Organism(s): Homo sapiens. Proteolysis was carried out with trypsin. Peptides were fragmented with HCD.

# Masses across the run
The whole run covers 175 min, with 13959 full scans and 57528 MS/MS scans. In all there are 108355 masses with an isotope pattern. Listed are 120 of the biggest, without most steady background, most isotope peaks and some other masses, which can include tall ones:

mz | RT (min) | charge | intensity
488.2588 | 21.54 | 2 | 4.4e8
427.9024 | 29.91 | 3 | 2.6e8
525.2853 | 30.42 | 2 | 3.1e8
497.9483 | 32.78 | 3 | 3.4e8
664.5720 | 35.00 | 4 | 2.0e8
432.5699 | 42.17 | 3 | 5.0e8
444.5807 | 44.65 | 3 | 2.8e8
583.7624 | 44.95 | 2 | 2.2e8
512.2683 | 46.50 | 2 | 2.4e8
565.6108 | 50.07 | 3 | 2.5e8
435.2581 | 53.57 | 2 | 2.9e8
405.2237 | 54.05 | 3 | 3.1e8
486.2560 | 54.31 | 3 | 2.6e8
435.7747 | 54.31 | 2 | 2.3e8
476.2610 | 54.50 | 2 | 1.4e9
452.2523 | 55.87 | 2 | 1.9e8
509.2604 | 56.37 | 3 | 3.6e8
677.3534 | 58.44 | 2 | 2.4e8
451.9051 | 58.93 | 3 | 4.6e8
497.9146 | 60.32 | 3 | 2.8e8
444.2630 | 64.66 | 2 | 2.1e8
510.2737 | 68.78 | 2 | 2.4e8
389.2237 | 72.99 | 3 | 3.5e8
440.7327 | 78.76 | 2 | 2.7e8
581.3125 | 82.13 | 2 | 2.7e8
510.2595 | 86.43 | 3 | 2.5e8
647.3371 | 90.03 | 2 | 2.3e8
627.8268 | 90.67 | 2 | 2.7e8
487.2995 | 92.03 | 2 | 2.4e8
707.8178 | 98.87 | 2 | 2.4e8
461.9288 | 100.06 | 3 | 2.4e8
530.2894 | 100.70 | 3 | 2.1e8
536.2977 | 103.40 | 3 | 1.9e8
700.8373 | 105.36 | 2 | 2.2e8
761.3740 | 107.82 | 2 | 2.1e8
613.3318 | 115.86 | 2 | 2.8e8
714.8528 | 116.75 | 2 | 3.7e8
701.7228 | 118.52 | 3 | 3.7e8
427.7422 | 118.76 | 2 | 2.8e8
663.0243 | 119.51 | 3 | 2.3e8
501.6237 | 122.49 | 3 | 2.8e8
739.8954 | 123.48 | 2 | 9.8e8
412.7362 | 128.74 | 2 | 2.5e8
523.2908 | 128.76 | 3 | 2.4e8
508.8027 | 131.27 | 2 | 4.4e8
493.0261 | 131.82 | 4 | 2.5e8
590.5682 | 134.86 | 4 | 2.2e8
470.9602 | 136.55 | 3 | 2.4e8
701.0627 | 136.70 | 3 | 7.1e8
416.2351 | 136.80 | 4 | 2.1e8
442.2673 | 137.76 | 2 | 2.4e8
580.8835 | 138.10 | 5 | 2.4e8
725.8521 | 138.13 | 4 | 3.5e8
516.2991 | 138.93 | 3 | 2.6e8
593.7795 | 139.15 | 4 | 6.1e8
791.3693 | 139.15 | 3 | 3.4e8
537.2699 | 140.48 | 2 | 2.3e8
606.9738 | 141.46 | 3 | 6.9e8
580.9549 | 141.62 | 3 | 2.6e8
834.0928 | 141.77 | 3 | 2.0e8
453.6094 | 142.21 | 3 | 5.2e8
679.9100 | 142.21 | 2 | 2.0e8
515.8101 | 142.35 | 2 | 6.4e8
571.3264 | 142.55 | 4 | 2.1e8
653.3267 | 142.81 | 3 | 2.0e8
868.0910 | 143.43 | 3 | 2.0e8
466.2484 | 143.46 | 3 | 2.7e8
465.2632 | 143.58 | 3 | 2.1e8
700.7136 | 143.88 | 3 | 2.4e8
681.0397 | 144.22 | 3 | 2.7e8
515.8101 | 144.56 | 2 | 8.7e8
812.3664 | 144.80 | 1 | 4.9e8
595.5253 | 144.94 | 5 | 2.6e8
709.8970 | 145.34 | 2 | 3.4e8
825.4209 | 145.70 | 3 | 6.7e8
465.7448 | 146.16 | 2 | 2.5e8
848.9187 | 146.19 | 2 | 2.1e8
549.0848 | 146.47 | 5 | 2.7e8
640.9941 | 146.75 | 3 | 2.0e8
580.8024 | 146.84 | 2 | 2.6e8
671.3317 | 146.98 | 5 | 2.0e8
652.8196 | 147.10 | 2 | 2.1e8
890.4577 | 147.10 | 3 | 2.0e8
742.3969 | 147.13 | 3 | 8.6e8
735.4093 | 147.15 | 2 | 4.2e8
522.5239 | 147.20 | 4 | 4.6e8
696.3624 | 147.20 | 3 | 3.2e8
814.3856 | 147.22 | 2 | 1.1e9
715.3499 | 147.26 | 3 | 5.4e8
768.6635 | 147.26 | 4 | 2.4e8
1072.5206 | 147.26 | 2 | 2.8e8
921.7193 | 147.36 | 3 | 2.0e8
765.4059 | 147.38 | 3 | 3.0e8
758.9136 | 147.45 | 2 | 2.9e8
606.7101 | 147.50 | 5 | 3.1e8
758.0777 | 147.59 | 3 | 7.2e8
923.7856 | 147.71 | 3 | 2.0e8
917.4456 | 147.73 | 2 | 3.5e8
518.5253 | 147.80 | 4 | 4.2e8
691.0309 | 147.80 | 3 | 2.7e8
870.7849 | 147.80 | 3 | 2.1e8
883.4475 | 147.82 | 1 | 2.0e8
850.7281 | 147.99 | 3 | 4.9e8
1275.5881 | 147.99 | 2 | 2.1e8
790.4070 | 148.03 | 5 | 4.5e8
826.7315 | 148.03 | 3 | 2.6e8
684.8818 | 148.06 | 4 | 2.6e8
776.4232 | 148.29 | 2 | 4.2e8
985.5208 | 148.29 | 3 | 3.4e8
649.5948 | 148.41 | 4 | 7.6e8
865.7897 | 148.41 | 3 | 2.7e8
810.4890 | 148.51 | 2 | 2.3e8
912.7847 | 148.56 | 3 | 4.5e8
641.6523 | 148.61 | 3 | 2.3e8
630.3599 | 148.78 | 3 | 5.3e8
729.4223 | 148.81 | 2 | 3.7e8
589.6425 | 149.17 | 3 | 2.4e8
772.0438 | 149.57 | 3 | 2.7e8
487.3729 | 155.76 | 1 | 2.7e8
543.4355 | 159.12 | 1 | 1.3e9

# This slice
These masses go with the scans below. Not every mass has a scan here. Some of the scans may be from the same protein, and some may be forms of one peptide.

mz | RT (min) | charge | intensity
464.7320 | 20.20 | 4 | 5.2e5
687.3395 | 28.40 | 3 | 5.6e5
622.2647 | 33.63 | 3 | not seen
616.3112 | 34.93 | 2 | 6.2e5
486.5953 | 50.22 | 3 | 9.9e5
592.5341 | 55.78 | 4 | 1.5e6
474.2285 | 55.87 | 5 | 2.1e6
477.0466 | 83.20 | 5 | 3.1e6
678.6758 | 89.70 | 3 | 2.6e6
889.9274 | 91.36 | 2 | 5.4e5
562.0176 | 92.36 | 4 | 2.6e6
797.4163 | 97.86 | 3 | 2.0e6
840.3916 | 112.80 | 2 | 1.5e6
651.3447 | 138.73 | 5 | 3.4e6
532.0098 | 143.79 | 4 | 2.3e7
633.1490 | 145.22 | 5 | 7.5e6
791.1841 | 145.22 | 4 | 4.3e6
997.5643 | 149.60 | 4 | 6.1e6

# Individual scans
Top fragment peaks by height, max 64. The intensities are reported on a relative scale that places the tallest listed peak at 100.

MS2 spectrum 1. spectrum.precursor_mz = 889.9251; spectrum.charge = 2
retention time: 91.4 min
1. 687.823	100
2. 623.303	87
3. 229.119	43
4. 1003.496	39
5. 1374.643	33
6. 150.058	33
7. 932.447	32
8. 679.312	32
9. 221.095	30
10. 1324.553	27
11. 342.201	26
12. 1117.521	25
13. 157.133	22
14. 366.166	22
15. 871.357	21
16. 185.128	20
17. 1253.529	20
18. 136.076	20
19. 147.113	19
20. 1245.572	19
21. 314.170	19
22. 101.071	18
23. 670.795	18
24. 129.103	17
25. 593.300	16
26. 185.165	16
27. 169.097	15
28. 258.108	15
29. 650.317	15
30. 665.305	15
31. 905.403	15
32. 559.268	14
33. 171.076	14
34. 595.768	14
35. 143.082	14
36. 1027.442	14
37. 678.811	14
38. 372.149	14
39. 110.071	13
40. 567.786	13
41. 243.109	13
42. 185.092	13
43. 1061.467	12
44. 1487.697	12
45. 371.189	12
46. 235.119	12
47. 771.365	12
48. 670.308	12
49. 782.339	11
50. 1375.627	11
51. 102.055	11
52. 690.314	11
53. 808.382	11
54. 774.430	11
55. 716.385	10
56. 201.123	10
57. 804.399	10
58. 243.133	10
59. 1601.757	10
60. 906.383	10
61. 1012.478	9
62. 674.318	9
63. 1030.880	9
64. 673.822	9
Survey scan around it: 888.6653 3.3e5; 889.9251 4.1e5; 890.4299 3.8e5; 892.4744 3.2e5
Likeliest peptide: ALEAAHGPGQANQEIAAM (confidence 99%)
Peak annotations:
1. 687.823	100 b14++
2. 623.303	87 b13++
3. 229.119	43 unassigned
4. 1003.496	39 b11+
5. 1374.643	33 b14+
6. 150.058	33 y1+
7. 932.447	32 b10+
8. 679.312	32 b14-NH3++
9. 221.095	30 y2+
10. 1324.553	27 unassigned
11. 342.201	26 unassigned
12. 1117.521	25 b12+
13. 157.133	22 a2+
14. 366.166	22 unassigned
15. 871.357	21 unassigned
16. 185.128	20 b2+
17. 1253.529	20 unassigned
18. 136.076	20 unassigned
19. 147.113	19 unassigned
20. 1245.572	19 unassigned
21. 314.170	19 b3+
22. 101.071	18 immonium Q
23. 670.795	18 unassigned
24. 129.103	17 unassigned
25. 593.300	16 b6+
26. 185.165	16 unassigned
27. 169.097	15 unassigned
28. 258.108	15 QE internal
29. 650.317	15 b7+
30. 665.305	15 unassigned
31. 905.403	15 unassigned
32. 559.268	14 b12++
33. 171.076	14 unassigned
34. 595.768	14 unassigned
35. 143.082	14 AA internal
36. 1027.442	14 unassigned
37. 678.811	14 b14-H2O++
38. 372.149	14 NQE internal
39. 110.071	13 immonium H
40. 567.786	13 unassigned
41. 243.109	13 NQ internal
42. 185.092	13 unassigned
43. 1061.467	12 unassigned
44. 1487.697	12 b15+
45. 371.189	12 QEI internal
46. 235.119	12 unassigned
47. 771.365	12 b16-NH3++
48. 670.308	12 unassigned
49. 782.339	11 unassigned
50. 1375.627	11 unassigned
51. 102.055	11 immonium E
52. 690.314	11 unassigned
53. 808.382	11 unassigned
54. 774.430	11 unassigned
55. 716.385	10 unassigned
56. 201.123	10 unassigned
57. 804.399	10 b9+
58. 243.133	10 LE internal
59. 1601.757	10 unassigned
60. 906.383	10 unassigned
61. 1012.478	9 unassigned
62. 674.318	9 unassigned
63. 1030.880	9 unassigned
64. 673.822	9 unassigned

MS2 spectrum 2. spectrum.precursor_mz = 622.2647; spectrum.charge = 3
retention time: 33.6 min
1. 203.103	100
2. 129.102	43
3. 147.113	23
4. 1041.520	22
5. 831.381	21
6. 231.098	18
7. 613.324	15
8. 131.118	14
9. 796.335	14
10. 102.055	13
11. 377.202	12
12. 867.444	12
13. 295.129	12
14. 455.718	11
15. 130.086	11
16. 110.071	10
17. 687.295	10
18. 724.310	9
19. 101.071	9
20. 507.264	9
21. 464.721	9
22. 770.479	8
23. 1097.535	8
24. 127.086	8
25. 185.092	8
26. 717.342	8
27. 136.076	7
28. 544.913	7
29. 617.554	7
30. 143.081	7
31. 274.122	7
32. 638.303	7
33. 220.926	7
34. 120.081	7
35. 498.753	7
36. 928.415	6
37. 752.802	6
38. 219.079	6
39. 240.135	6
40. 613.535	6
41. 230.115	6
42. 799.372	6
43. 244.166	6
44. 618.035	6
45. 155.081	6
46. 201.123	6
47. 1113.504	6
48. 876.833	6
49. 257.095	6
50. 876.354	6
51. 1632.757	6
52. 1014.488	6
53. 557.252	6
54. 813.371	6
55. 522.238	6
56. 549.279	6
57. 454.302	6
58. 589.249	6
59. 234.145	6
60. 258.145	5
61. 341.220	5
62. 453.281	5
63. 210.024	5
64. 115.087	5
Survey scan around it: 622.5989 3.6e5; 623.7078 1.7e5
Likeliest peptide: LC[Carbamidomethyl]SMEMGQEHQYHSK (confidence 99%)
Peak annotations:
1. 203.103	100 unassigned
2. 129.102	43 y1-H2O+
3. 147.113	23 y1+
4. 1041.520	22 unassigned
5. 831.381	21 unassigned
6. 231.098	18 unassigned
7. 613.324	15 unassigned
8. 131.118	14 unassigned
9. 796.335	14 y13++
10. 102.055	13 immonium E
11. 377.202	12 unassigned
12. 867.444	12 unassigned
13. 295.129	12 unassigned
14. 455.718	11 y7-H2O++
15. 130.086	11 y1-NH3+
16. 110.071	10 immonium H
17. 687.295	10 y11++
18. 724.310	9 unassigned
19. 101.071	9 immonium Q
20. 507.264	9 unassigned
21. 464.721	9 y7++
22. 770.479	8 unassigned
23. 1097.535	8 unassigned
24. 127.086	8 unassigned
25. 185.092	8 unassigned
26. 717.342	8 unassigned
27. 136.076	7 immonium Y
28. 544.913	7 unassigned
29. 617.554	7 unassigned
30. 143.081	7 unassigned
31. 274.122	7 b2+
32. 638.303	7 unassigned
33. 220.926	7 unassigned
34. 120.081	7 unassigned
35. 498.753	7 unassigned
36. 928.415	6 y7+
37. 752.802	6 unassigned
38. 219.079	6 unassigned
39. 240.135	6 unassigned
40. 613.535	6 unassigned
41. 230.115	6 unassigned
42. 799.372	6 y6+
43. 244.166	6 unassigned
44. 618.035	6 unassigned
45. 155.081	6 unassigned
46. 201.123	6 unassigned
47. 1113.504	6 y9+
48. 876.833	6 unassigned
49. 257.095	6 unassigned
50. 876.354	6 y14++
51. 1632.757	6 unassigned
52. 1014.488	6 unassigned
53. 557.252	6 y9++
54. 813.371	6 unassigned
55. 522.238	6 unassigned
56. 549.279	6 unassigned
57. 454.302	6 unassigned
58. 589.249	6 unassigned
59. 234.145	6 y2+
60. 258.145	5 unassigned
61. 341.220	5 unassigned
62. 453.281	5 unassigned
63. 210.024	5 unassigned
64. 115.087	5 unassigned

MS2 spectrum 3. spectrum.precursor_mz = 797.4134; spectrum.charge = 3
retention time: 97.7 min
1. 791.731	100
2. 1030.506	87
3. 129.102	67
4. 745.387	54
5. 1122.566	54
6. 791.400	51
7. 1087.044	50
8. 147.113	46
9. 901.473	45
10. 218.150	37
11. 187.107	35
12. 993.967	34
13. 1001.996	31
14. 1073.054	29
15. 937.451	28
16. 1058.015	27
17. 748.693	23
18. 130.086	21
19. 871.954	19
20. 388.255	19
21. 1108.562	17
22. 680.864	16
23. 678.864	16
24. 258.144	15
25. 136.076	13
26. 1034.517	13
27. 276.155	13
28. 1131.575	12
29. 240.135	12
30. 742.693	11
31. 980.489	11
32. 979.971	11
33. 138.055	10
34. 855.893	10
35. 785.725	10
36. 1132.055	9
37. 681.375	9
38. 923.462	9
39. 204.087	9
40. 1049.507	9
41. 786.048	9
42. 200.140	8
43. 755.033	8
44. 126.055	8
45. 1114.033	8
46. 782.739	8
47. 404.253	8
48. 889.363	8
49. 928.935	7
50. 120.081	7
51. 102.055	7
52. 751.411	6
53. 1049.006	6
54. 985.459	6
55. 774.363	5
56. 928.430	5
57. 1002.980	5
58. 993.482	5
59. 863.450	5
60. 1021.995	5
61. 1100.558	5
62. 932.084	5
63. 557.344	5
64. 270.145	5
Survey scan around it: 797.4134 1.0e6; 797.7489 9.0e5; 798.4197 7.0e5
Likeliest peptide: RSITVTQDEGIRPSTTMEGLAK (confidence 90%)
Peak annotations:
1. 791.731	100 unassigned
2. 1030.506	87 b9+
3. 129.102	67 y1-H2O+
4. 745.387	54 y14++
5. 1122.566	54 b21++
6. 791.400	51 unassigned
7. 1087.044	50 b20++
8. 147.113	46 y1+
9. 901.473	45 b8+
10. 218.150	37 y2+
11. 187.107	35 unassigned
12. 993.967	34 unassigned
13. 1001.996	31 b18++
14. 1073.054	29 unassigned
15. 937.451	28 unassigned
16. 1058.015	27 unassigned
17. 748.693	23 unassigned
18. 130.086	21 y1-NH3+
19. 871.954	19 b16++
20. 388.255	19 y4+
21. 1108.562	17 y21-H2O++
22. 680.864	16 y13++
23. 678.864	16 b12++
24. 258.144	15 unassigned
25. 136.076	13 unassigned
26. 1034.517	13 y10+
27. 276.155	13 unassigned
28. 1131.575	12 unassigned
29. 240.135	12 unassigned
30. 742.693	11 unassigned
31. 980.489	11 unassigned
32. 979.971	11 unassigned
33. 138.055	10 unassigned
34. 855.893	10 unassigned
35. 785.725	10 unassigned
36. 1132.055	9 unassigned
37. 681.375	9 unassigned
38. 923.462	9 unassigned
39. 204.087	9 unassigned
40. 1049.507	9 unassigned
41. 786.048	9 unassigned
42. 200.140	8 y2-H2O+
43. 755.033	8 unassigned
44. 126.055	8 unassigned
45. 1114.033	8 unassigned
46. 782.739	8 unassigned
47. 404.253	8 unassigned
48. 889.363	8 unassigned
49. 928.935	7 unassigned
50. 120.081	7 unassigned
51. 102.055	7 immonium E
52. 751.411	6 unassigned
53. 1049.006	6 unassigned
54. 985.459	6 unassigned
55. 774.363	5 unassigned
56. 928.430	5 unassigned
57. 1002.980	5 unassigned
58. 993.482	5 b18-NH3++
59. 863.450	5 unassigned
60. 1021.995	5 b19-NH3++
61. 1100.558	5 unassigned
62. 932.084	5 unassigned
63. 557.344	5 b5+
64. 270.145	5 unassigned

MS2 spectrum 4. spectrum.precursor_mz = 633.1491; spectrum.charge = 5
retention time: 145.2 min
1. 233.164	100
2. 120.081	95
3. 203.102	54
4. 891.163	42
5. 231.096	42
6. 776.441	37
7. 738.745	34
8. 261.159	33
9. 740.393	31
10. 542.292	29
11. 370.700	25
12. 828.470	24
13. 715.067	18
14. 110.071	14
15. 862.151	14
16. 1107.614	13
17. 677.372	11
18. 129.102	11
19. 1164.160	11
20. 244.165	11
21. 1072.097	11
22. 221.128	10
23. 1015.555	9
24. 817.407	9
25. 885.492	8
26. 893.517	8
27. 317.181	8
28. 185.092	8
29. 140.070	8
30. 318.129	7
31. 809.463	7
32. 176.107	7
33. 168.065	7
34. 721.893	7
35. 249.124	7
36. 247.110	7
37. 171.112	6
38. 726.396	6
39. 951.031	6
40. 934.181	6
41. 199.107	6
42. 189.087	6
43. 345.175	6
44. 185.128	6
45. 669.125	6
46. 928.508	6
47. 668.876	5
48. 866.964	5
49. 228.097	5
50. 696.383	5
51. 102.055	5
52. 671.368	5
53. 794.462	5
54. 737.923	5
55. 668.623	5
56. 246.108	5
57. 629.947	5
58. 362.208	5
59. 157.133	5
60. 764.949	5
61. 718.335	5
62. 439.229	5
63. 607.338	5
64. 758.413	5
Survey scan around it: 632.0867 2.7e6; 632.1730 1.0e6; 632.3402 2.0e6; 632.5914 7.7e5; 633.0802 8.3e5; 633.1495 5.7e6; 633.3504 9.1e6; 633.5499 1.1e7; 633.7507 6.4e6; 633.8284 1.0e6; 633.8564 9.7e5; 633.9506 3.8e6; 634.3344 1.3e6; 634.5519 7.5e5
Likeliest peptide: LFTESTGVLALEDKELGRVILHPTPNSPK (confidence 99%)
Peak annotations:
1. 233.164	100 a2+
2. 120.081	95 immonium F
3. 203.102	54 TE-CO internal
4. 891.163	42 y25+++
5. 231.096	42 TE internal
6. 776.441	37 y21+++
7. 738.745	34 y20+++
8. 261.159	33 b2+
9. 740.393	31 y7+
10. 542.292	29 y5+
11. 370.700	25 y7++
12. 828.470	24 y23+++
13. 715.067	18 y19+++
14. 110.071	14 immonium H
15. 862.151	14 y24+++
16. 1107.614	13 y20++
17. 677.372	11 y18+++
18. 129.102	11 y1-H2O+
19. 1164.160	11 y21++
20. 244.165	11 y2+
21. 1072.097	11 y19++
22. 221.128	10 FT-CO internal
23. 1015.555	9 y18++
24. 817.407	9 unassigned
25. 885.492	8 unassigned
26. 893.517	8 y16++
27. 317.181	8 unassigned
28. 185.092	8 SP internal
29. 140.070	8 unassigned
30. 318.129	7 TES internal
31. 809.463	7 y22+++
32. 176.107	7 unassigned
33. 168.065	7 unassigned
34. 721.893	7 unassigned
35. 249.124	7 FT internal
36. 247.110	7 unassigned
37. 171.112	6 LG internal
38. 726.396	6 unassigned
39. 951.031	6 y17++
40. 934.181	6 y26+++
41. 199.107	6 PT internal
42. 189.087	6 ST internal
43. 345.175	6 STGV internal
44. 185.128	6 LA internal
45. 669.125	6 unassigned
46. 928.508	6 unassigned
47. 668.876	5 unassigned
48. 866.964	5 unassigned
49. 228.097	5 STG-H2O internal
50. 696.383	5 unassigned
51. 102.055	5 immonium E
52. 671.368	5 unassigned
53. 794.462	5 unassigned
54. 737.923	5 unassigned
55. 668.623	5 unassigned
56. 246.108	5 STG internal
57. 629.947	5 unassigned
58. 362.208	5 b3+
59. 157.133	5 LA-CO internal
60. 764.949	5 y14++
61. 718.335	5 b7-H2O+
62. 439.229	5 y8++
63. 607.338	5 unassigned
64. 758.413	5 unassigned

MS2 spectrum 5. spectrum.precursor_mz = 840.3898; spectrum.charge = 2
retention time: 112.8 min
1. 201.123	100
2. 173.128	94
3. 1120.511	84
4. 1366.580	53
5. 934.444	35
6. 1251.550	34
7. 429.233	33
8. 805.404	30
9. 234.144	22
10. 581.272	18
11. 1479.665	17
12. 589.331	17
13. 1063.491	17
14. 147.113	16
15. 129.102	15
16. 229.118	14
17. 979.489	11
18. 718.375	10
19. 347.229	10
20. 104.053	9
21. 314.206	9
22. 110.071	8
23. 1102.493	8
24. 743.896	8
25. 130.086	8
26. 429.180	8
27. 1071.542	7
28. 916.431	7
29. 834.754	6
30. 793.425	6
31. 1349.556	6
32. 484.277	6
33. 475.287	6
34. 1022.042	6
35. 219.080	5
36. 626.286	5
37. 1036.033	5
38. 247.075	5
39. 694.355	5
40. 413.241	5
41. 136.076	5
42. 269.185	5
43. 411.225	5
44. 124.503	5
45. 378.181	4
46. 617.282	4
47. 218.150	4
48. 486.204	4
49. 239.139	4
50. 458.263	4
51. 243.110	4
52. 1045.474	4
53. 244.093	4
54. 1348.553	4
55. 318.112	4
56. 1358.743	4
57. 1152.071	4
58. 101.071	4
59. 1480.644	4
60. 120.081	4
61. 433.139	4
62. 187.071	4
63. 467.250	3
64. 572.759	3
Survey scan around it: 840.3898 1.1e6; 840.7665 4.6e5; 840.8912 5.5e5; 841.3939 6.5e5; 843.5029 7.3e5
Likeliest peptide: SIIDMGEESENQLSK (confidence 99%)
Peak annotations:
1. 201.123	100 b2+
2. 173.128	94 a2+
3. 1120.511	84 y10+
4. 1366.580	53 y12+
5. 934.444	35 y8+
6. 1251.550	34 y11+
7. 429.233	33 b4+
8. 805.404	30 y7+
9. 234.144	22 y2+
10. 581.272	18 unassigned
11. 1479.665	17 y13+
12. 589.331	17 y5+
13. 1063.491	17 y9+
14. 147.113	16 y1+
15. 129.102	15 y1-H2O+
16. 229.118	14 ID internal
17. 979.489	11 unassigned
18. 718.375	10 y6+
19. 347.229	10 y3+
20. 104.053	9 immonium M
21. 314.206	9 b3+
22. 110.071	8 unassigned
23. 1102.493	8 y10-H2O+
24. 743.896	8 unassigned
25. 130.086	8 y1-NH3+
26. 429.180	8 unassigned
27. 1071.542	7 unassigned
28. 916.431	7 y8-H2O+
29. 834.754	6 unassigned
30. 793.425	6 unassigned
31. 1349.556	6 y12-NH3+
32. 484.277	6 unassigned
33. 475.287	6 y4+
34. 1022.042	6 unassigned
35. 219.080	5 DM-CO internal
36. 626.286	5 unassigned
37. 1036.033	5 unassigned
38. 247.075	5 DM internal
39. 694.355	5 unassigned
40. 413.241	5 unassigned
41. 136.076	5 unassigned
42. 269.185	5 unassigned
43. 411.225	5 b4-H2O+
44. 124.503	5 unassigned
45. 378.181	4 unassigned
46. 617.282	4 unassigned
47. 218.150	4 unassigned
48. 486.204	4 unassigned
49. 239.139	4 unassigned
50. 458.263	4 y4-NH3+
51. 243.110	4 NQ internal
52. 1045.474	4 y9-H2O+
53. 244.093	4 EN internal
54. 1348.553	4 unassigned
55. 318.112	4 MGE internal
56. 1358.743	4 unassigned
57. 1152.071	4 unassigned
58. 101.071	4 immonium Q
59. 1480.644	4 unassigned
60. 120.081	4 unassigned
61. 433.139	4 DMGE internal
62. 187.071	4 GE internal
63. 467.250	3 unassigned
64. 572.759	3 unassigned

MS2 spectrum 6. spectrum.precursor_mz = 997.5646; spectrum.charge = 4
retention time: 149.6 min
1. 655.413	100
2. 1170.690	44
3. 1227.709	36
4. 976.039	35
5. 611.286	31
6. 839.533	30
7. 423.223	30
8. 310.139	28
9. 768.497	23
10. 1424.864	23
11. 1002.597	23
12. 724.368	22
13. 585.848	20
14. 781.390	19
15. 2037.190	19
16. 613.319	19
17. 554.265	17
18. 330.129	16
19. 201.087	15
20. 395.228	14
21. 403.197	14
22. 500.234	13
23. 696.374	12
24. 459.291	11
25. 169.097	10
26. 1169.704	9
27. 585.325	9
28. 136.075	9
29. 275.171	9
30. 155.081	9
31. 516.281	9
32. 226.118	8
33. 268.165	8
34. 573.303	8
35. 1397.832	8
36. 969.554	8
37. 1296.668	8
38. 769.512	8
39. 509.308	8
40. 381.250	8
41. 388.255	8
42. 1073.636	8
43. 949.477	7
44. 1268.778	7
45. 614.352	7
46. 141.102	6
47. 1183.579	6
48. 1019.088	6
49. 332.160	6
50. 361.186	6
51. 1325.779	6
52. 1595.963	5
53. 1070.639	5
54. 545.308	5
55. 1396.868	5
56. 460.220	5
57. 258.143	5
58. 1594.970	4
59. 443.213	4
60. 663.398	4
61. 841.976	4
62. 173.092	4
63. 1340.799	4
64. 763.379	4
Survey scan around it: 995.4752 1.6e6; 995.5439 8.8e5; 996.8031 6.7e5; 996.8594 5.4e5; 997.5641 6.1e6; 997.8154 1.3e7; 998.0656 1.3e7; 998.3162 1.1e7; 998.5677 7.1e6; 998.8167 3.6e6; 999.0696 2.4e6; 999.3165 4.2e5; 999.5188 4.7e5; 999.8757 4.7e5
Likeliest peptide: AEELGLPILGVLRSYAVVGVPPDIMGIGPAYAIPVALQK (confidence 99%)
Peak annotations:
1. 655.413	100 y6+
2. 1170.690	44 y11+
3. 1227.709	36 y12+
4. 976.039	35 y19++
5. 611.286	31 PPDIMG internal
6. 839.533	30 y8+
7. 423.223	30 PPDI internal
8. 310.139	28 PPD internal
9. 768.497	23 y7+
10. 1424.864	23 unassigned
11. 1002.597	23 y9+
12. 724.368	22 unassigned
13. 585.848	20 y11++
14. 781.390	19 unassigned
15. 2037.190	19 unassigned
16. 613.319	19 b6+
17. 554.265	17 PPDIM internal
18. 330.129	16 b3+
19. 201.087	15 b2+
20. 395.228	14 unassigned
21. 403.197	14 PAYA internal
22. 500.234	13 b5+
23. 696.374	12 unassigned
24. 459.291	11 y4+
25. 169.097	10 PA internal
26. 1169.704	9 unassigned
27. 585.325	9 a6+
28. 136.075	9 immonium Y
29. 275.171	9 y2+
30. 155.081	9 GP internal
31. 516.281	9 PAYAI internal
32. 226.118	8 GPA internal
33. 268.165	8 GLP internal
34. 573.303	8 unassigned
35. 1397.832	8 unassigned
36. 969.554	8 b19++
37. 1296.668	8 unassigned
38. 769.512	8 unassigned
39. 509.308	8 PVALQ internal
40. 381.250	8 LGLP internal
41. 388.255	8 y3+
42. 1073.636	8 y10+
43. 949.477	7 unassigned
44. 1268.778	7 unassigned
45. 614.352	7 y12++
46. 141.102	6 PA-CO internal
47. 1183.579	6 unassigned
48. 1019.088	6 b20++
49. 332.160	6 PAY internal
50. 361.186	6 unassigned
51. 1325.779	6 unassigned
52. 1595.963	5 unassigned
53. 1070.639	5 unassigned
54. 545.308	5 unassigned
55. 1396.868	5 unassigned
56. 460.220	5 unassigned
57. 258.143	5 y2-NH3+
58. 1594.970	4 unassigned
59. 443.213	4 b4+
60. 663.398	4 unassigned
61. 841.976	4 b16++
62. 173.092	4 a2+
63. 1340.799	4 y13+
64. 763.379	4 unassigned

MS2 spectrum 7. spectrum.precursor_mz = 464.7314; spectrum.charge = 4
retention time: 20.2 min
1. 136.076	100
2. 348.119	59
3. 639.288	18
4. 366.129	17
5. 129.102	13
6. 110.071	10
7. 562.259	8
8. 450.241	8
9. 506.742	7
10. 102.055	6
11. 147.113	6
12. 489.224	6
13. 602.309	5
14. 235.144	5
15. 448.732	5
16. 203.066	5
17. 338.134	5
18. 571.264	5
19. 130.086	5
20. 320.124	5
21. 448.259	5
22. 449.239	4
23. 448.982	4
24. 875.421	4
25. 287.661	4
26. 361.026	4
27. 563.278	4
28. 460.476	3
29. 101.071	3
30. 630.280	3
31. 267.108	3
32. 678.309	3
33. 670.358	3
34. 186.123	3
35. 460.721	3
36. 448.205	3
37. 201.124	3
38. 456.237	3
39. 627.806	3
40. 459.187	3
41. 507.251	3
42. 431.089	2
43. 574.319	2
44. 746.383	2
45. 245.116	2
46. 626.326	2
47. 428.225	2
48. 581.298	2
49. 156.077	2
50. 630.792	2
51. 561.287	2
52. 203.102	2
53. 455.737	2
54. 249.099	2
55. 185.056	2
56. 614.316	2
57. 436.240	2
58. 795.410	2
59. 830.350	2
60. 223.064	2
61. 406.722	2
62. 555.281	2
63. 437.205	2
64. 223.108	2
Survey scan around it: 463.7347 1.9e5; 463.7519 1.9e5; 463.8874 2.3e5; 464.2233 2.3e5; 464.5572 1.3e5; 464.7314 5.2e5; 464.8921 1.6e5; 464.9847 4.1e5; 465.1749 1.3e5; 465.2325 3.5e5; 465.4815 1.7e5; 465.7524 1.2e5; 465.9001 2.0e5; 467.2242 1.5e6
Likeliest peptide: QRGM[Oxidation]IIEHEGDRPSSK (confidence 90%)
Peak annotations:
1. 136.076	100 unassigned
2. 348.119	59 unassigned
3. 639.288	18 unassigned
4. 366.129	17 unassigned
5. 129.102	13 y1-H2O+
6. 110.071	10 immonium H
7. 562.259	8 y10-H2O++
8. 450.241	8 unassigned
9. 506.742	7 y9++
10. 102.055	6 immonium E
11. 147.113	6 y1+
12. 489.224	6 b4+
13. 602.309	5 b5+
14. 235.144	5 unassigned
15. 448.732	5 precursor-CH4SO++++
16. 203.066	5 unassigned
17. 338.134	5 unassigned
18. 571.264	5 y10++
19. 130.086	5 y1-NH3+
20. 320.124	5 unassigned
21. 448.259	5 unassigned
22. 449.239	4 unassigned
23. 448.982	4 precursor-CH4SO++++ 13C
24. 875.421	4 y8+
25. 287.661	4 unassigned
26. 361.026	4 unassigned
27. 563.278	4 unassigned
28. 460.476	3 precursor-NH3++++
29. 101.071	3 a1+
30. 630.280	3 unassigned
31. 267.108	3 unassigned
32. 678.309	3 unassigned
33. 670.358	3 unassigned
34. 186.123	3 unassigned
35. 460.721	3 unassigned
36. 448.205	3 unassigned
37. 201.124	3 unassigned
38. 456.237	3 unassigned
39. 627.806	3 y11++
40. 459.187	3 unassigned
41. 507.251	3 unassigned
42. 431.089	2 unassigned
43. 574.319	2 unassigned
44. 746.383	2 y7+
45. 245.116	2 b4++
46. 626.326	2 unassigned
47. 428.225	2 unassigned
48. 581.298	2 unassigned
49. 156.077	2 unassigned
50. 630.792	2 unassigned
51. 561.287	2 unassigned
52. 203.102	2 unassigned
53. 455.737	2 unassigned
54. 249.099	2 unassigned
55. 185.056	2 unassigned
56. 614.316	2 unassigned
57. 436.240	2 unassigned
58. 795.410	2 unassigned
59. 830.350	2 unassigned
60. 223.064	2 unassigned
61. 406.722	2 unassigned
62. 555.281	2 unassigned
63. 437.205	2 unassigned
64. 223.108	2 unassigned

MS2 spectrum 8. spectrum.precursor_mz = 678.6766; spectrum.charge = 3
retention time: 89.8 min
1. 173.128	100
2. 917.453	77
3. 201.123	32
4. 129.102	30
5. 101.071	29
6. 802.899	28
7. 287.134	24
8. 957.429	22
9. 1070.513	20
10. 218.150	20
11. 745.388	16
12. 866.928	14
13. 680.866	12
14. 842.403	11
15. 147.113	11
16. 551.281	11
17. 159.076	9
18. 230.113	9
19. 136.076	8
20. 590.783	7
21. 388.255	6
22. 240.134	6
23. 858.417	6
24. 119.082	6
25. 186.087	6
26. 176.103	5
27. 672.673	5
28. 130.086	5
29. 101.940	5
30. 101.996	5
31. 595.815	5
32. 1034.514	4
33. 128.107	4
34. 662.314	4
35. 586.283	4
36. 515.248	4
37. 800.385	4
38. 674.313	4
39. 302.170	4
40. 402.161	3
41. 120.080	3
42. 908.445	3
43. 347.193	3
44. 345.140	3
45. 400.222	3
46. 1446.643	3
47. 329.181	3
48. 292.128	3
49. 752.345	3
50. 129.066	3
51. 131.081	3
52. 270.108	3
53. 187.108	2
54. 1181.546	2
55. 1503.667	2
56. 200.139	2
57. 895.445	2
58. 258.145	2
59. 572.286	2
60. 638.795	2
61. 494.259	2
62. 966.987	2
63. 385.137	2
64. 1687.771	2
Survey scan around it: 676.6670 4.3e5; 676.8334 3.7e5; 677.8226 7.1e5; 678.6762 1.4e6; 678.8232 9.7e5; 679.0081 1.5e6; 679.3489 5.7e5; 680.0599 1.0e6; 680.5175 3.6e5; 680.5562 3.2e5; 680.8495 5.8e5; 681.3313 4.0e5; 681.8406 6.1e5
Compared with scan 3, this peptide measures about 356.21 Da lighter. Recurring here: scan 3's y1+, y2+, y4+, y10+, y13++ and y14++.
Likeliest peptide: TVTQDEGIRPSTTMEGLAK (confidence 99%)
Peak annotations:
1. 173.128	100 a2+
2. 917.453	77 y17++
3. 201.123	32 b2+
4. 129.102	30 y1-H2O+
5. 101.071	29 immonium Q
6. 802.899	28 y15++
7. 287.134	24 unassigned
8. 957.429	22 unassigned
9. 1070.513	20 unassigned
10. 218.150	20 y2+
11. 745.388	16 y14++
12. 866.928	14 y16++
13. 680.866	12 y13++
14. 842.403	11 unassigned
15. 147.113	11 y1+
16. 551.281	11 unassigned
17. 159.076	9 unassigned
18. 230.113	9 TQ internal
19. 136.076	8 unassigned
20. 590.783	7 unassigned
21. 388.255	6 y4+
22. 240.134	6 unassigned
23. 858.417	6 y16-NH3++
24. 119.082	6 unassigned
25. 186.087	6 unassigned
26. 176.103	5 unassigned
27. 672.673	5 precursor-H2O+++
28. 130.086	5 y1-NH3+
29. 101.940	5 unassigned
30. 101.996	5 unassigned
31. 595.815	5 y11++
32. 1034.514	4 y10+
33. 128.107	4 unassigned
34. 662.314	4 unassigned
35. 586.283	4 unassigned
36. 515.248	4 unassigned
37. 800.385	4 unassigned
38. 674.313	4 unassigned
39. 302.170	4 b3+
40. 402.161	3 unassigned
41. 120.080	3 unassigned
42. 908.445	3 y17-H2O++
43. 347.193	3 unassigned
44. 345.140	3 TQD internal
45. 400.222	3 unassigned
46. 1446.643	3 unassigned
47. 329.181	3 VTQ internal
48. 292.128	3 unassigned
49. 752.345	3 unassigned
50. 129.066	3 unassigned
51. 131.081	3 unassigned
52. 270.108	3 unassigned
53. 187.108	2 unassigned
54. 1181.546	2 unassigned
55. 1503.667	2 unassigned
56. 200.139	2 y2-H2O+
57. 895.445	2 unassigned
58. 258.145	2 unassigned
59. 572.286	2 unassigned
60. 638.795	2 unassigned
61. 494.259	2 unassigned
62. 966.987	2 y18++
63. 385.137	2 unassigned
64. 1687.771	2 unassigned

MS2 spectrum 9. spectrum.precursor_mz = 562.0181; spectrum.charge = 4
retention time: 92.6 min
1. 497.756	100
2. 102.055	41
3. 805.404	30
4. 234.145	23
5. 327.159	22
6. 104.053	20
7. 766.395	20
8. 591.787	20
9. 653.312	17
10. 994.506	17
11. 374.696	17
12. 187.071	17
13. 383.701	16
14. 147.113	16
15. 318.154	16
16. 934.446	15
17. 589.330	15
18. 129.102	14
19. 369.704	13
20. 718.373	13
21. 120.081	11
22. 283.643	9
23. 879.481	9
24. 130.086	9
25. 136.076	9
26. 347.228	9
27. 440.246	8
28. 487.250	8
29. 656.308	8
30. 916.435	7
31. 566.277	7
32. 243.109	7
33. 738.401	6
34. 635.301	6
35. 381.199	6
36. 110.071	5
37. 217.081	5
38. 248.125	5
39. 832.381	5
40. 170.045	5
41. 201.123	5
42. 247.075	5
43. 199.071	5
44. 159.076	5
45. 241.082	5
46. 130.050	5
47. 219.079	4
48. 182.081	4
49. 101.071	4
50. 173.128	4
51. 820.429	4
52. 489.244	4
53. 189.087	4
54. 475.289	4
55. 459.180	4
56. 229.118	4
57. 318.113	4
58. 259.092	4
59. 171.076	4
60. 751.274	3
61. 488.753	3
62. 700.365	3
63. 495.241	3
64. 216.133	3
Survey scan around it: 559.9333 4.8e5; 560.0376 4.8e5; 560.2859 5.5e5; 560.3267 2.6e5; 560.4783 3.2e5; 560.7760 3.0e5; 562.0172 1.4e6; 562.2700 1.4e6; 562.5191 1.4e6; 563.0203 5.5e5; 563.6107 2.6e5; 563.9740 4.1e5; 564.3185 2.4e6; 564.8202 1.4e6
Compared with scan 5, the neutral mass is about 565.28 Da heavier. The peaks in common include scan 5's y1+, y2+, y3+, y4+, y5+, y6+, y7+ and y8+. Shifted by that mass: scan 5's b2+ to 766.395 (b7+ here), b3+ to 879.481 (b8+ here), b4+ to 994.506 (b9+ here).
Likeliest peptide: RSHNASIIDMGEESENQLSK (confidence 99%)
Peak annotations:
1. 497.756	100 b9++
2. 102.055	41 immonium E
3. 805.404	30 y7+
4. 234.145	23 y2+
5. 327.159	22 b6++
6. 104.053	20 immonium M
7. 766.395	20 b7+
8. 591.787	20 b11++
9. 653.312	17 b6+
10. 994.506	17 b9+
11. 374.696	17 b7-H2O++
12. 187.071	17 GE internal
13. 383.701	16 b7++
14. 147.113	16 y1+
15. 318.154	16 b6-H2O++
16. 934.446	15 y8+
17. 589.330	15 y5+
18. 129.102	14 y1-H2O+
19. 369.704	13 unassigned
20. 718.373	13 y6+
21. 120.081	11 unassigned
22. 283.643	9 b5++
23. 879.481	9 b8+
24. 130.086	9 y1-NH3+
25. 136.076	9 unassigned
26. 347.228	9 y3+
27. 440.246	8 b8++
28. 487.250	8 unassigned
29. 656.308	8 b12++
30. 916.435	7 y8-H2O+
31. 566.277	7 b5+
32. 243.109	7 NQ internal
33. 738.401	6 a7+
34. 635.301	6 b6-H2O+
35. 381.199	6 b3+
36. 110.071	5 immonium H
37. 217.081	5 ES internal
38. 248.125	5 b4++
39. 832.381	5 unassigned
40. 170.045	5 unassigned
41. 201.123	5 SI internal
42. 247.075	5 DM internal
43. 199.071	5 ES-H2O internal
44. 159.076	5 AS internal
45. 241.082	5 EE-H2O internal
46. 130.050	5 unassigned
47. 219.079	4 DM-CO internal
48. 182.081	4 unassigned
49. 101.071	4 immonium Q
50. 173.128	4 SI-CO internal
51. 820.429	4 unassigned
52. 489.244	4 b9-NH3++
53. 189.087	4 ES-CO internal
54. 475.289	4 y4+
55. 459.180	4 SENQ internal
56. 229.118	4 ID internal
57. 318.113	4 MGE internal
58. 259.092	4 EE internal
59. 171.076	4 unassigned
60. 751.274	3 unassigned
61. 488.753	3 b9-H2O++
62. 700.365	3 y6-H2O+
63. 495.241	3 b4+
64. 216.133	3 y2-H2O+

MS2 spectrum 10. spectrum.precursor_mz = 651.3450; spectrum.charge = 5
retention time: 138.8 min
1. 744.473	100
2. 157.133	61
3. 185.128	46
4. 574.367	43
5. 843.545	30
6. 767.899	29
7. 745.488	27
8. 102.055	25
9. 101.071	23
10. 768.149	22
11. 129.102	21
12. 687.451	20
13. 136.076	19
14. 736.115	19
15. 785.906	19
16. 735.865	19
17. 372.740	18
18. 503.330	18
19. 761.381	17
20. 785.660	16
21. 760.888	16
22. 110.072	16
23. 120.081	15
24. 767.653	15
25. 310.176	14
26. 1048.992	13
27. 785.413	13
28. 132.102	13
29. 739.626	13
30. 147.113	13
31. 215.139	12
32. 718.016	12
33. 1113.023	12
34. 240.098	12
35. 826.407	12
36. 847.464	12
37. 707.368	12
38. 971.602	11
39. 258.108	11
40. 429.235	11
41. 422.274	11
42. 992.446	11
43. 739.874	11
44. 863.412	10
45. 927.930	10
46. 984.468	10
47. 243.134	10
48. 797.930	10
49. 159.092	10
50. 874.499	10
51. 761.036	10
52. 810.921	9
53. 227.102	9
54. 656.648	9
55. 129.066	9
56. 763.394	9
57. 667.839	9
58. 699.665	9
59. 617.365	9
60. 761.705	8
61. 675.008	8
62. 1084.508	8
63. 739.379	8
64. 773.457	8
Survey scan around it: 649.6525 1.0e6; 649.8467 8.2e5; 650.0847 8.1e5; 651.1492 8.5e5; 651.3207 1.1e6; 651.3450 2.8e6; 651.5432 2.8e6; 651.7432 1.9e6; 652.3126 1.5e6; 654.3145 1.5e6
Likeliest peptide: LAIEAGFRHIDSAHLYNNEEQVGLAIRSK at M+1 (confidence 90%)
Peak annotations:
1. 744.473	100 y7+
2. 157.133	61 a2+
3. 185.128	46 b2+
4. 574.367	43 y5+
5. 843.545	30 y8+
6. 767.899	29 unassigned
7. 745.488	27 unassigned
8. 102.055	25 immonium E
9. 101.071	23 immonium Q
10. 768.149	22 unassigned
11. 129.102	21 y1-H2O+
12. 687.451	20 y6+
13. 136.076	19 immonium Y
14. 736.115	19 unassigned
15. 785.906	19 unassigned
16. 735.865	19 unassigned
17. 372.740	18 y7++
18. 503.330	18 y4+
19. 761.381	17 unassigned
20. 785.660	16 unassigned
21. 760.888	16 unassigned
22. 110.072	16 immonium H
23. 120.081	15 immonium F
24. 767.653	15 unassigned
25. 310.176	14 unassigned
26. 1048.992	13 unassigned
27. 785.413	13 unassigned
28. 132.102	13 unassigned
29. 739.626	13 unassigned
30. 147.113	13 y1+
31. 215.139	12 IE-CO internal
32. 718.016	12 unassigned
33. 1113.023	12 unassigned
34. 240.098	12 EQ-H2O internal
35. 826.407	12 unassigned
36. 847.464	12 unassigned
37. 707.368	12 unassigned
38. 971.602	11 y9+
39. 258.108	11 EQ internal
40. 429.235	11 unassigned
41. 422.274	11 y8++
42. 992.446	11 unassigned
43. 739.874	11 unassigned
44. 863.412	10 unassigned
45. 927.930	10 unassigned
46. 984.468	10 unassigned
47. 243.134	10 IE internal
48. 797.930	10 unassigned
49. 159.092	10 unassigned
50. 874.499	10 unassigned
51. 761.036	10 b20+++
52. 810.921	9 y14++
53. 227.102	9 unassigned
54. 656.648	9 unassigned
55. 129.066	9 AG internal
56. 763.394	9 unassigned
57. 667.839	9 unassigned
58. 699.665	9 unassigned
59. 617.365	9 unassigned
60. 761.705	8 unassigned
61. 675.008	8 b18+++
62. 1084.508	8 unassigned
63. 739.379	8 unassigned
64. 773.457	8 unassigned

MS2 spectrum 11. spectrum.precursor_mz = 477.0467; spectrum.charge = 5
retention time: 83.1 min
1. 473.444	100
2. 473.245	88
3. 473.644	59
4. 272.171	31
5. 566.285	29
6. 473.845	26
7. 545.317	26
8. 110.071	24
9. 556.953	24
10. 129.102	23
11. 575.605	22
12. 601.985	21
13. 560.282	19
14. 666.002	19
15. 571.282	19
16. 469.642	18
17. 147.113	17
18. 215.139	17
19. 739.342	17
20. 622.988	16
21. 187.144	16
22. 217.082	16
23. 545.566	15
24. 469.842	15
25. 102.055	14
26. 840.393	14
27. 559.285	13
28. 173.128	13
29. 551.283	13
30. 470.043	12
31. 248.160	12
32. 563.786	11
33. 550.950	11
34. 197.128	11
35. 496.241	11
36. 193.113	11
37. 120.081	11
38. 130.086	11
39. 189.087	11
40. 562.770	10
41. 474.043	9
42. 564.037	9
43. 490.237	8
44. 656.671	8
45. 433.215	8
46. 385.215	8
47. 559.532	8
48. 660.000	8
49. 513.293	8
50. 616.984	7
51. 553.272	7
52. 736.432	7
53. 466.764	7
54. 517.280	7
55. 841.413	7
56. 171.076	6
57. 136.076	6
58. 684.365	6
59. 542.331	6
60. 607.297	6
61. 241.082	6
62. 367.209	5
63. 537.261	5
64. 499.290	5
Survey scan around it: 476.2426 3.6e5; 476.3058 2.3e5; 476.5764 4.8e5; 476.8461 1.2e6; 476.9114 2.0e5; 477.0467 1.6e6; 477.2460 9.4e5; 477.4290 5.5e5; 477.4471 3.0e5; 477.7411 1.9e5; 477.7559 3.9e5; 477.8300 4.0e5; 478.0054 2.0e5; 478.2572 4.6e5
Likeliest peptide: EEEERRIAEMGRPILGEHTK at M+1 (confidence 90%)
Peak annotations:
1. 473.444	100 precursor-NH3^5
2. 473.245	88 precursor-H2O^5
3. 473.644	59 precursor-NH3^5 13C
4. 272.171	31 unassigned
5. 566.285	29 b14+++
6. 473.845	26 precursor-NH3^5 13C2
7. 545.317	26 y10-H2O++
8. 110.071	24 immonium H
9. 556.953	24 unassigned
10. 129.102	23 y1-H2O+
11. 575.605	22 unassigned
12. 601.985	21 unassigned
13. 560.282	19 unassigned
14. 666.002	19 b17+++
15. 571.282	19 y5+
16. 469.642	18 unassigned
17. 147.113	17 y1+
18. 215.139	17 unassigned
19. 739.342	17 unassigned
20. 622.988	16 b16+++
21. 187.144	16 unassigned
22. 217.082	16 unassigned
23. 545.566	15 unassigned
24. 469.842	15 unassigned
25. 102.055	14 a1+
26. 840.393	14 unassigned
27. 559.285	13 unassigned
28. 173.128	13 unassigned
29. 551.283	13 unassigned
30. 470.043	12 unassigned
31. 248.160	12 y2+
32. 563.786	11 unassigned
33. 550.950	11 unassigned
34. 197.128	11 unassigned
35. 496.241	11 b12+++
36. 193.113	11 y3++
37. 120.081	11 unassigned
38. 130.086	11 y1-NH3+
39. 189.087	11 unassigned
40. 562.770	10 b9-H2O++
41. 474.043	9 precursor-NH3^5 13C3
42. 564.037	9 unassigned
43. 490.237	8 unassigned
44. 656.671	8 unassigned
45. 433.215	8 unassigned
46. 385.215	8 y3+
47. 559.532	8 unassigned
48. 660.000	8 unassigned
49. 513.293	8 unassigned
50. 616.984	7 unassigned
51. 553.272	7 y5-H2O+
52. 736.432	7 unassigned
53. 466.764	7 unassigned
54. 517.280	7 unassigned
55. 841.413	7 unassigned
56. 171.076	6 unassigned
57. 136.076	6 unassigned
58. 684.365	6 y6+
59. 542.331	6 unassigned
60. 607.297	6 unassigned
61. 241.082	6 b2-H2O+
62. 367.209	5 y3-H2O+
63. 537.261	5 unassigned
64. 499.290	5 unassigned

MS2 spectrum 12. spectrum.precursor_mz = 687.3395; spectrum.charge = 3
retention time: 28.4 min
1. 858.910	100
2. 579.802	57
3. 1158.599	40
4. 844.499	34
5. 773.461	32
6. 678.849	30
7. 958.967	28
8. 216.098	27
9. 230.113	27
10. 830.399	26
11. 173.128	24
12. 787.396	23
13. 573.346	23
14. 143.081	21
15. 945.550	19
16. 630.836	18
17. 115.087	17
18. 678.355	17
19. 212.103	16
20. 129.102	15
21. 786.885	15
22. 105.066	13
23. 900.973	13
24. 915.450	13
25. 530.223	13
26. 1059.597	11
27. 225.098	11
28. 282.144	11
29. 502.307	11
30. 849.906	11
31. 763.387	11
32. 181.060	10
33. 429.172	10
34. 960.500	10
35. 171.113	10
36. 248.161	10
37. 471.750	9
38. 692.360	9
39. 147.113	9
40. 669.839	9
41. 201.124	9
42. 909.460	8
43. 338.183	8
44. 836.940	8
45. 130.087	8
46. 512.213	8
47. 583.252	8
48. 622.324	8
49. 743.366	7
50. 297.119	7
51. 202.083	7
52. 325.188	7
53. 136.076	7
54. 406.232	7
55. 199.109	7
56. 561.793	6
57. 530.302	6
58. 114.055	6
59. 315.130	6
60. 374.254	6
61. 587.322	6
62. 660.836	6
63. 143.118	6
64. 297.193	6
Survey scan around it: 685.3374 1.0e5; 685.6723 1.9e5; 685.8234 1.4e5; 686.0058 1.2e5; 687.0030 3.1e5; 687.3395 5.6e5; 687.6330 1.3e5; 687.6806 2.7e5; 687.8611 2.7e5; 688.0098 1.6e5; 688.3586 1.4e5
Likeliest peptide: AASLGSSQSSRTYAGGTASATK at M+1 (confidence 99%)
Peak annotations:
1. 858.910	100 y18++
2. 579.802	57 unassigned
3. 1158.599	40 unassigned
4. 844.499	34 unassigned
5. 773.461	32 unassigned
6. 678.849	30 unassigned
7. 958.967	28 y20++
8. 216.098	27 GGT internal
9. 230.113	27 b3+
10. 830.399	26 y17++
11. 173.128	24 unassigned
12. 787.396	23 unassigned
13. 573.346	23 unassigned
14. 143.081	21 b2+
15. 945.550	19 unassigned
16. 630.836	18 unassigned
17. 115.087	17 a2+
18. 678.355	17 unassigned
19. 212.103	16 b3-H2O+
20. 129.102	15 y1-H2O+
21. 786.885	15 y16++
22. 105.066	13 unassigned
23. 900.973	13 unassigned
24. 915.450	13 y19++
25. 530.223	13 unassigned
26. 1059.597	11 unassigned
27. 225.098	11 unassigned
28. 282.144	11 unassigned
29. 502.307	11 unassigned
30. 849.906	11 y18-H2O++
31. 763.387	11 y9+
32. 181.060	10 unassigned
33. 429.172	10 unassigned
34. 960.500	10 unassigned
35. 171.113	10 unassigned
36. 248.161	10 y2+
37. 471.750	9 unassigned
38. 692.360	9 y8+
39. 147.113	9 y1+
40. 669.839	9 unassigned
41. 201.124	9 unassigned
42. 909.460	8 unassigned
43. 338.183	8 unassigned
44. 836.940	8 unassigned
45. 130.087	8 y1-NH3+
46. 512.213	8 unassigned
47. 583.252	8 unassigned
48. 622.324	8 unassigned
49. 743.366	7 y15++
50. 297.119	7 unassigned
51. 202.083	7 unassigned
52. 325.188	7 b4-H2O+
53. 136.076	7 immonium Y
54. 406.232	7 y4+
55. 199.109	7 unassigned
56. 561.793	6 unassigned
57. 530.302	6 unassigned
58. 114.055	6 unassigned
59. 315.130	6 unassigned
60. 374.254	6 unassigned
61. 587.322	6 unassigned
62. 660.836	6 unassigned
63. 143.118	6 unassigned
64. 297.193	6 unassigned

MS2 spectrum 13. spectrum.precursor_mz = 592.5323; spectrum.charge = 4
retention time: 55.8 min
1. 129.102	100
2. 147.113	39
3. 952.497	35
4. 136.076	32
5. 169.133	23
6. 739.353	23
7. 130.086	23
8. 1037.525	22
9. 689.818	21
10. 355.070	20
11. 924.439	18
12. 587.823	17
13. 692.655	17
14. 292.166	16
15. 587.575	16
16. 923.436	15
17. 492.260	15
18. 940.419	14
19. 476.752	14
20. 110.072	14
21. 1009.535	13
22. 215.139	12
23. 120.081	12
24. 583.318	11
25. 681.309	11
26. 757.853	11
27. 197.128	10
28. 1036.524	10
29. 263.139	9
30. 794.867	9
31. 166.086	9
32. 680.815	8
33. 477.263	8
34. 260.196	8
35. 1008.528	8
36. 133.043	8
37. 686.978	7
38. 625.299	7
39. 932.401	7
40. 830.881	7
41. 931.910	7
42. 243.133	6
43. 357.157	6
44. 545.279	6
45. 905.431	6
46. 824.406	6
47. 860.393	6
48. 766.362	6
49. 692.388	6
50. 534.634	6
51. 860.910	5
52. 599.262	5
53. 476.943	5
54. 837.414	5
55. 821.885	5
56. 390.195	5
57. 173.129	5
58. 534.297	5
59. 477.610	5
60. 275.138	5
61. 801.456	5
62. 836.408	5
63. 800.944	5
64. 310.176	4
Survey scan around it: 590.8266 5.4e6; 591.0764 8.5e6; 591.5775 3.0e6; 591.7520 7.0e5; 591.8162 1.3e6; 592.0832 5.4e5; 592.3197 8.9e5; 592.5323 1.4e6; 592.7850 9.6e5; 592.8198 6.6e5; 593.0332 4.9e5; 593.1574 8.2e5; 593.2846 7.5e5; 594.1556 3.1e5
Likeliest peptide: YKPVC[Carbamidomethyl]NQVEC[Carbamidomethyl]HPYFNQRK (confidence 99%)
Peak annotations:
1. 129.102	100 y1-H2O+
2. 147.113	39 y1+
3. 952.497	35 y7+
4. 136.076	32 immonium Y
5. 169.133	23 unassigned
6. 739.353	23 y11++
7. 130.086	23 y1-NH3+
8. 1037.525	22 unassigned
9. 689.818	21 y10++
10. 355.070	20 unassigned
11. 924.439	18 unassigned
12. 587.823	17 unassigned
13. 692.655	17 y16+++
14. 292.166	16 b2+
15. 587.575	16 unassigned
16. 923.436	15 unassigned
17. 492.260	15 unassigned
18. 940.419	14 y14++
19. 476.752	14 y7++
20. 110.072	14 immonium H
21. 1009.535	13 unassigned
22. 215.139	12 unassigned
23. 120.081	12 immonium F
24. 583.318	11 unassigned
25. 681.309	11 y10-NH3++
26. 757.853	11 unassigned
27. 197.128	10 unassigned
28. 1036.524	10 unassigned
29. 263.139	9 unassigned
30. 794.867	9 y12-NH3++
31. 166.086	9 unassigned
32. 680.815	8 y10-H2O++
33. 477.263	8 unassigned
34. 260.196	8 unassigned
35. 1008.528	8 unassigned
36. 133.043	8 immonium C(cam)
37. 686.978	7 unassigned
38. 625.299	7 y9++
39. 932.401	7 unassigned
40. 830.881	7 unassigned
41. 931.910	7 y14-NH3++
42. 243.133	6 unassigned
43. 357.157	6 PVC[Carbamidomethyl] internal
44. 545.279	6 y8++
45. 905.431	6 unassigned
46. 824.406	6 unassigned
47. 860.393	6 unassigned
48. 766.362	6 unassigned
49. 692.388	6 y5+
50. 534.634	6 unassigned
51. 860.910	5 unassigned
52. 599.262	5 PVC[Carbamidomethyl]NQ internal
53. 476.943	5 unassigned
54. 837.414	5 unassigned
55. 821.885	5 unassigned
56. 390.195	5 unassigned
57. 173.129	5 unassigned
58. 534.297	5 unassigned
59. 477.610	5 unassigned
60. 275.138	5 b2-NH3+
61. 801.456	5 unassigned
62. 836.408	5 unassigned
63. 800.944	5 unassigned
64. 310.176	4 unassigned

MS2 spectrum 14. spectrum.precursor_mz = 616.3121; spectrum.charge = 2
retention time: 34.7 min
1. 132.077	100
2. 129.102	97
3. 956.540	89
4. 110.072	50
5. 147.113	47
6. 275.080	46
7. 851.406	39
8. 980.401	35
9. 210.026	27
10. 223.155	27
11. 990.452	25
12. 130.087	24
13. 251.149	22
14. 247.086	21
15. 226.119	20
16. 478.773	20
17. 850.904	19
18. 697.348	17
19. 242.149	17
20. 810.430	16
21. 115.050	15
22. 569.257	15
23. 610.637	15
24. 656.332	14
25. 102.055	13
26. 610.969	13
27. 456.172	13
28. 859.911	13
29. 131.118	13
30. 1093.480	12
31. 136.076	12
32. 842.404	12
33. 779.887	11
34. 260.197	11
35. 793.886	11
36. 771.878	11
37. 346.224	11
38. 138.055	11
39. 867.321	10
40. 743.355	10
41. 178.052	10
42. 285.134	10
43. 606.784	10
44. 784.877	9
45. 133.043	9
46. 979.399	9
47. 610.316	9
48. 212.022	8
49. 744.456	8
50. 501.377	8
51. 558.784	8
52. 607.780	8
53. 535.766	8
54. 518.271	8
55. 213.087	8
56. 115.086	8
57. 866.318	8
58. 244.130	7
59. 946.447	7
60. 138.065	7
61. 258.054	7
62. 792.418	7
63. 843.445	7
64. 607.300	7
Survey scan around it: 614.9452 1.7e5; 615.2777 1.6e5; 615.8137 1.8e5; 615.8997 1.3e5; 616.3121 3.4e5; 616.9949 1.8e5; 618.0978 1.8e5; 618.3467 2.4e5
Likeliest peptide: NC[Carbamidomethyl]PDQDLKIK at M+1 (confidence 99%)
Peak annotations:
1. 132.077	100 unassigned
2. 129.102	97 y1-H2O+
3. 956.540	89 y8+
4. 110.072	50 unassigned
5. 147.113	47 y1+
6. 275.080	46 b2+
7. 851.406	39 unassigned
8. 980.401	35 unassigned
9. 210.026	27 unassigned
10. 223.155	27 unassigned
11. 990.452	25 unassigned
12. 130.087	24 y1-NH3+
13. 251.149	22 unassigned
14. 247.086	21 a2+
15. 226.119	20 unassigned
16. 478.773	20 y8++
17. 850.904	19 unassigned
18. 697.348	17 PDQDLK internal
19. 242.149	17 unassigned
20. 810.430	16 unassigned
21. 115.050	15 unassigned
22. 569.257	15 PDQDL internal
23. 610.637	15 unassigned
24. 656.332	14 unassigned
25. 102.055	13 unassigned
26. 610.969	13 unassigned
27. 456.172	13 PDQD internal
28. 859.911	13 unassigned
29. 131.118	13 unassigned
30. 1093.480	12 unassigned
31. 136.076	12 unassigned
32. 842.404	12 unassigned
33. 779.887	11 unassigned
34. 260.197	11 y2+
35. 793.886	11 unassigned
36. 771.878	11 unassigned
37. 346.224	11 unassigned
38. 138.055	11 unassigned
39. 867.321	10 unassigned
40. 743.355	10 unassigned
41. 178.052	10 unassigned
42. 285.134	10 unassigned
43. 606.784	10 unassigned
44. 784.877	9 unassigned
45. 133.043	9 immonium C(cam)
46. 979.399	9 unassigned
47. 610.316	9 unassigned
48. 212.022	8 unassigned
49. 744.456	8 y6+
50. 501.377	8 y4+
51. 558.784	8 y9++
52. 607.780	8 unassigned
53. 535.766	8 unassigned
54. 518.271	8 unassigned
55. 213.087	8 unassigned
56. 115.086	8 unassigned
57. 866.318	8 unassigned
58. 244.130	7 unassigned
59. 946.447	7 unassigned
60. 138.065	7 unassigned
61. 258.054	7 b2-NH3+
62. 792.418	7 unassigned
63. 843.445	7 unassigned
64. 607.300	7 precursor-NH3++

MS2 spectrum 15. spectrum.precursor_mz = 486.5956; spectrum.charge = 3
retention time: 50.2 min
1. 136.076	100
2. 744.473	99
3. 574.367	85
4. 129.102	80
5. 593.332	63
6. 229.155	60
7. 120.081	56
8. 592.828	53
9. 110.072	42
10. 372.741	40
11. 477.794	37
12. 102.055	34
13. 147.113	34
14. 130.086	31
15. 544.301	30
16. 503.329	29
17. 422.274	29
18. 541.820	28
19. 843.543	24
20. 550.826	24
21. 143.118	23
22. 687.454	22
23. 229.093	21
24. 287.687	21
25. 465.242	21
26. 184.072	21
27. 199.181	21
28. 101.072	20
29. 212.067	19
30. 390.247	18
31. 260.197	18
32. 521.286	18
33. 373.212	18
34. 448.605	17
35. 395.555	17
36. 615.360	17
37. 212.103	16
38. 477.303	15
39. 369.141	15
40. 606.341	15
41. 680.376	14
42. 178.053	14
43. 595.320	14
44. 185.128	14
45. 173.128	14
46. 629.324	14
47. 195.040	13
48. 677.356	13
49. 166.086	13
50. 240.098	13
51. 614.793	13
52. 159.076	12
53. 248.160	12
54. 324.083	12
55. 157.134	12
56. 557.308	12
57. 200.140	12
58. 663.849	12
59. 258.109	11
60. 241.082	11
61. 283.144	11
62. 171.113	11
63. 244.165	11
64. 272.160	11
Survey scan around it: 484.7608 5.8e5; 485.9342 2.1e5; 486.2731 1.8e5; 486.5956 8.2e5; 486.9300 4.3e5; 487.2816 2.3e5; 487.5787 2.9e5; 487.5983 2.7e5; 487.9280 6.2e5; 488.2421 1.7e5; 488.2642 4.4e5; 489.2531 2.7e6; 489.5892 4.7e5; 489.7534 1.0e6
Likeliest peptide: NNEEQVGLAIRSK (confidence 99%)
Peak annotations:
1. 136.076	100 unassigned
2. 744.473	99 y7+
3. 574.367	85 y5+
4. 129.102	80 y1-H2O+
5. 593.332	63 unassigned
6. 229.155	60 unassigned
7. 120.081	56 unassigned
8. 592.828	53 unassigned
9. 110.072	42 unassigned
10. 372.741	40 y7++
11. 477.794	37 y9-NH3++
12. 102.055	34 immonium E
13. 147.113	34 y1+
14. 130.086	31 y1-NH3+
15. 544.301	30 unassigned
16. 503.329	29 y4+
17. 422.274	29 y8++
18. 541.820	28 y10-H2O++
19. 843.543	24 y8+
20. 550.826	24 y10++
21. 143.118	23 unassigned
22. 687.454	22 y6+
23. 229.093	21 b2+
24. 287.687	21 y5++
25. 465.242	21 unassigned
26. 184.072	21 unassigned
27. 199.181	21 unassigned
28. 101.072	20 immonium Q
29. 212.067	19 b2-NH3+
30. 390.247	18 y3+
31. 260.197	18 unassigned
32. 521.286	18 unassigned
33. 373.212	18 unassigned
34. 448.605	17 unassigned
35. 395.555	17 unassigned
36. 615.360	17 unassigned
37. 212.103	16 unassigned
38. 477.303	15 y9-H2O++
39. 369.141	15 unassigned
40. 606.341	15 y11-H2O++
41. 680.376	14 unassigned
42. 178.053	14 unassigned
43. 595.320	14 unassigned
44. 185.128	14 unassigned
45. 173.128	14 unassigned
46. 629.324	14 unassigned
47. 195.040	13 unassigned
48. 677.356	13 unassigned
49. 166.086	13 unassigned
50. 240.098	13 unassigned
51. 614.793	13 unassigned
52. 159.076	12 unassigned
53. 248.160	12 unassigned
54. 324.083	12 unassigned
55. 157.134	12 unassigned
56. 557.308	12 unassigned
57. 200.140	12 unassigned
58. 663.849	12 y12-NH3++
59. 258.109	11 unassigned
60. 241.082	11 unassigned
61. 283.144	11 unassigned
62. 171.113	11 unassigned
63. 244.165	11 unassigned
64. 272.160	11 unassigned

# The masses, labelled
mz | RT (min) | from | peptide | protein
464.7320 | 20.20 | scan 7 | QRGM[Oxidation]IIEHEGDRPSSK | SLC8A1
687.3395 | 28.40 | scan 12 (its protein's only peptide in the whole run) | AASLGSSQSSRTYAGGTASATK at M+1 | CAST (rests on one peptide)
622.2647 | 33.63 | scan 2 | LC[Carbamidomethyl]SMEMGQEHQYHSK | CADPS
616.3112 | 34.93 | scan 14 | NC[Carbamidomethyl]PDQDLKIK at M+1 | CADPS
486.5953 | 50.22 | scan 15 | NNEEQVGLAIRSK | AKR1C1 (or a close relative)
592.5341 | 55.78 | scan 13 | YKPVC[Carbamidomethyl]NQVEC[Carbamidomethyl]HPYFNQRK | AKR1C1 (or a close relative)
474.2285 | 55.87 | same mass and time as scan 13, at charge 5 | YKPVC[Carbamidomethyl]NQVEC[Carbamidomethyl]HPYFNQRK | AKR1C1 (or a close relative)
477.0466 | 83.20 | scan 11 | EEEERRIAEMGRPILGEHTK at M+1 | SLC8A1
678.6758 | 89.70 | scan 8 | TVTQDEGIRPSTTMEGLAK | ACAA1
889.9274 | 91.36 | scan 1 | ALEAAHGPGQANQEIAAM | TAB1
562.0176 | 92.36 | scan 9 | RSHNASIIDMGEESENQLSK | CADPS
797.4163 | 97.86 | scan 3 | RSITVTQDEGIRPSTTMEGLAK | ACAA1
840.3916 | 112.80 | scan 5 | SIIDMGEESENQLSK | CADPS
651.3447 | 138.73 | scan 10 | LAIEAGFRHIDSAHLYNNEEQVGLAIRSK at M+1 | AKR1C1 (or a close relative)
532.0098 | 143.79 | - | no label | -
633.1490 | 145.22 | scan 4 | LFTESTGVLALEDKELGRVILHPTPNSPK | CADPS
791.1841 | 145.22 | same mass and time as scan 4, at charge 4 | LFTESTGVLALEDKELGRVILHPTPNSPK | CADPS
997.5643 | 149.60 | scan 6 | AEELGLPILGVLRSYAVVGVPPDIMGIGPAYAIPVALQK | ACAA1

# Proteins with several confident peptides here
- Scans 2, 4, 5, 9 and 14: 5 peptides of Calcium-dependent secretion activator 1 (CADPS, Q9ULU8). These scans cover residues 372-391, 462-490, 502-511 and 1151-1165 of its 1353 residues.
- Scans 3, 6 and 8: 3 peptides of 3-ketoacyl-CoA thiolase, peroxisomal (ACAA1, P09110). These scans cover residues 238-259 and 293-331 of its 424 residues.
- Scans 7 and 11: 2 peptides of Sodium/calcium exchanger 1 (SLC8A1, P32418). These scans cover residues 271-286 and 692-711 of its 973 residues.
- Scans 10, 13 and 15: 3 peptides of Aldo-keto reductase family 1 member C1 (AKR1C1, Q04828). These scans cover residues 40-68 and 184-201 of its 323 residues. Each could also come from a close relative.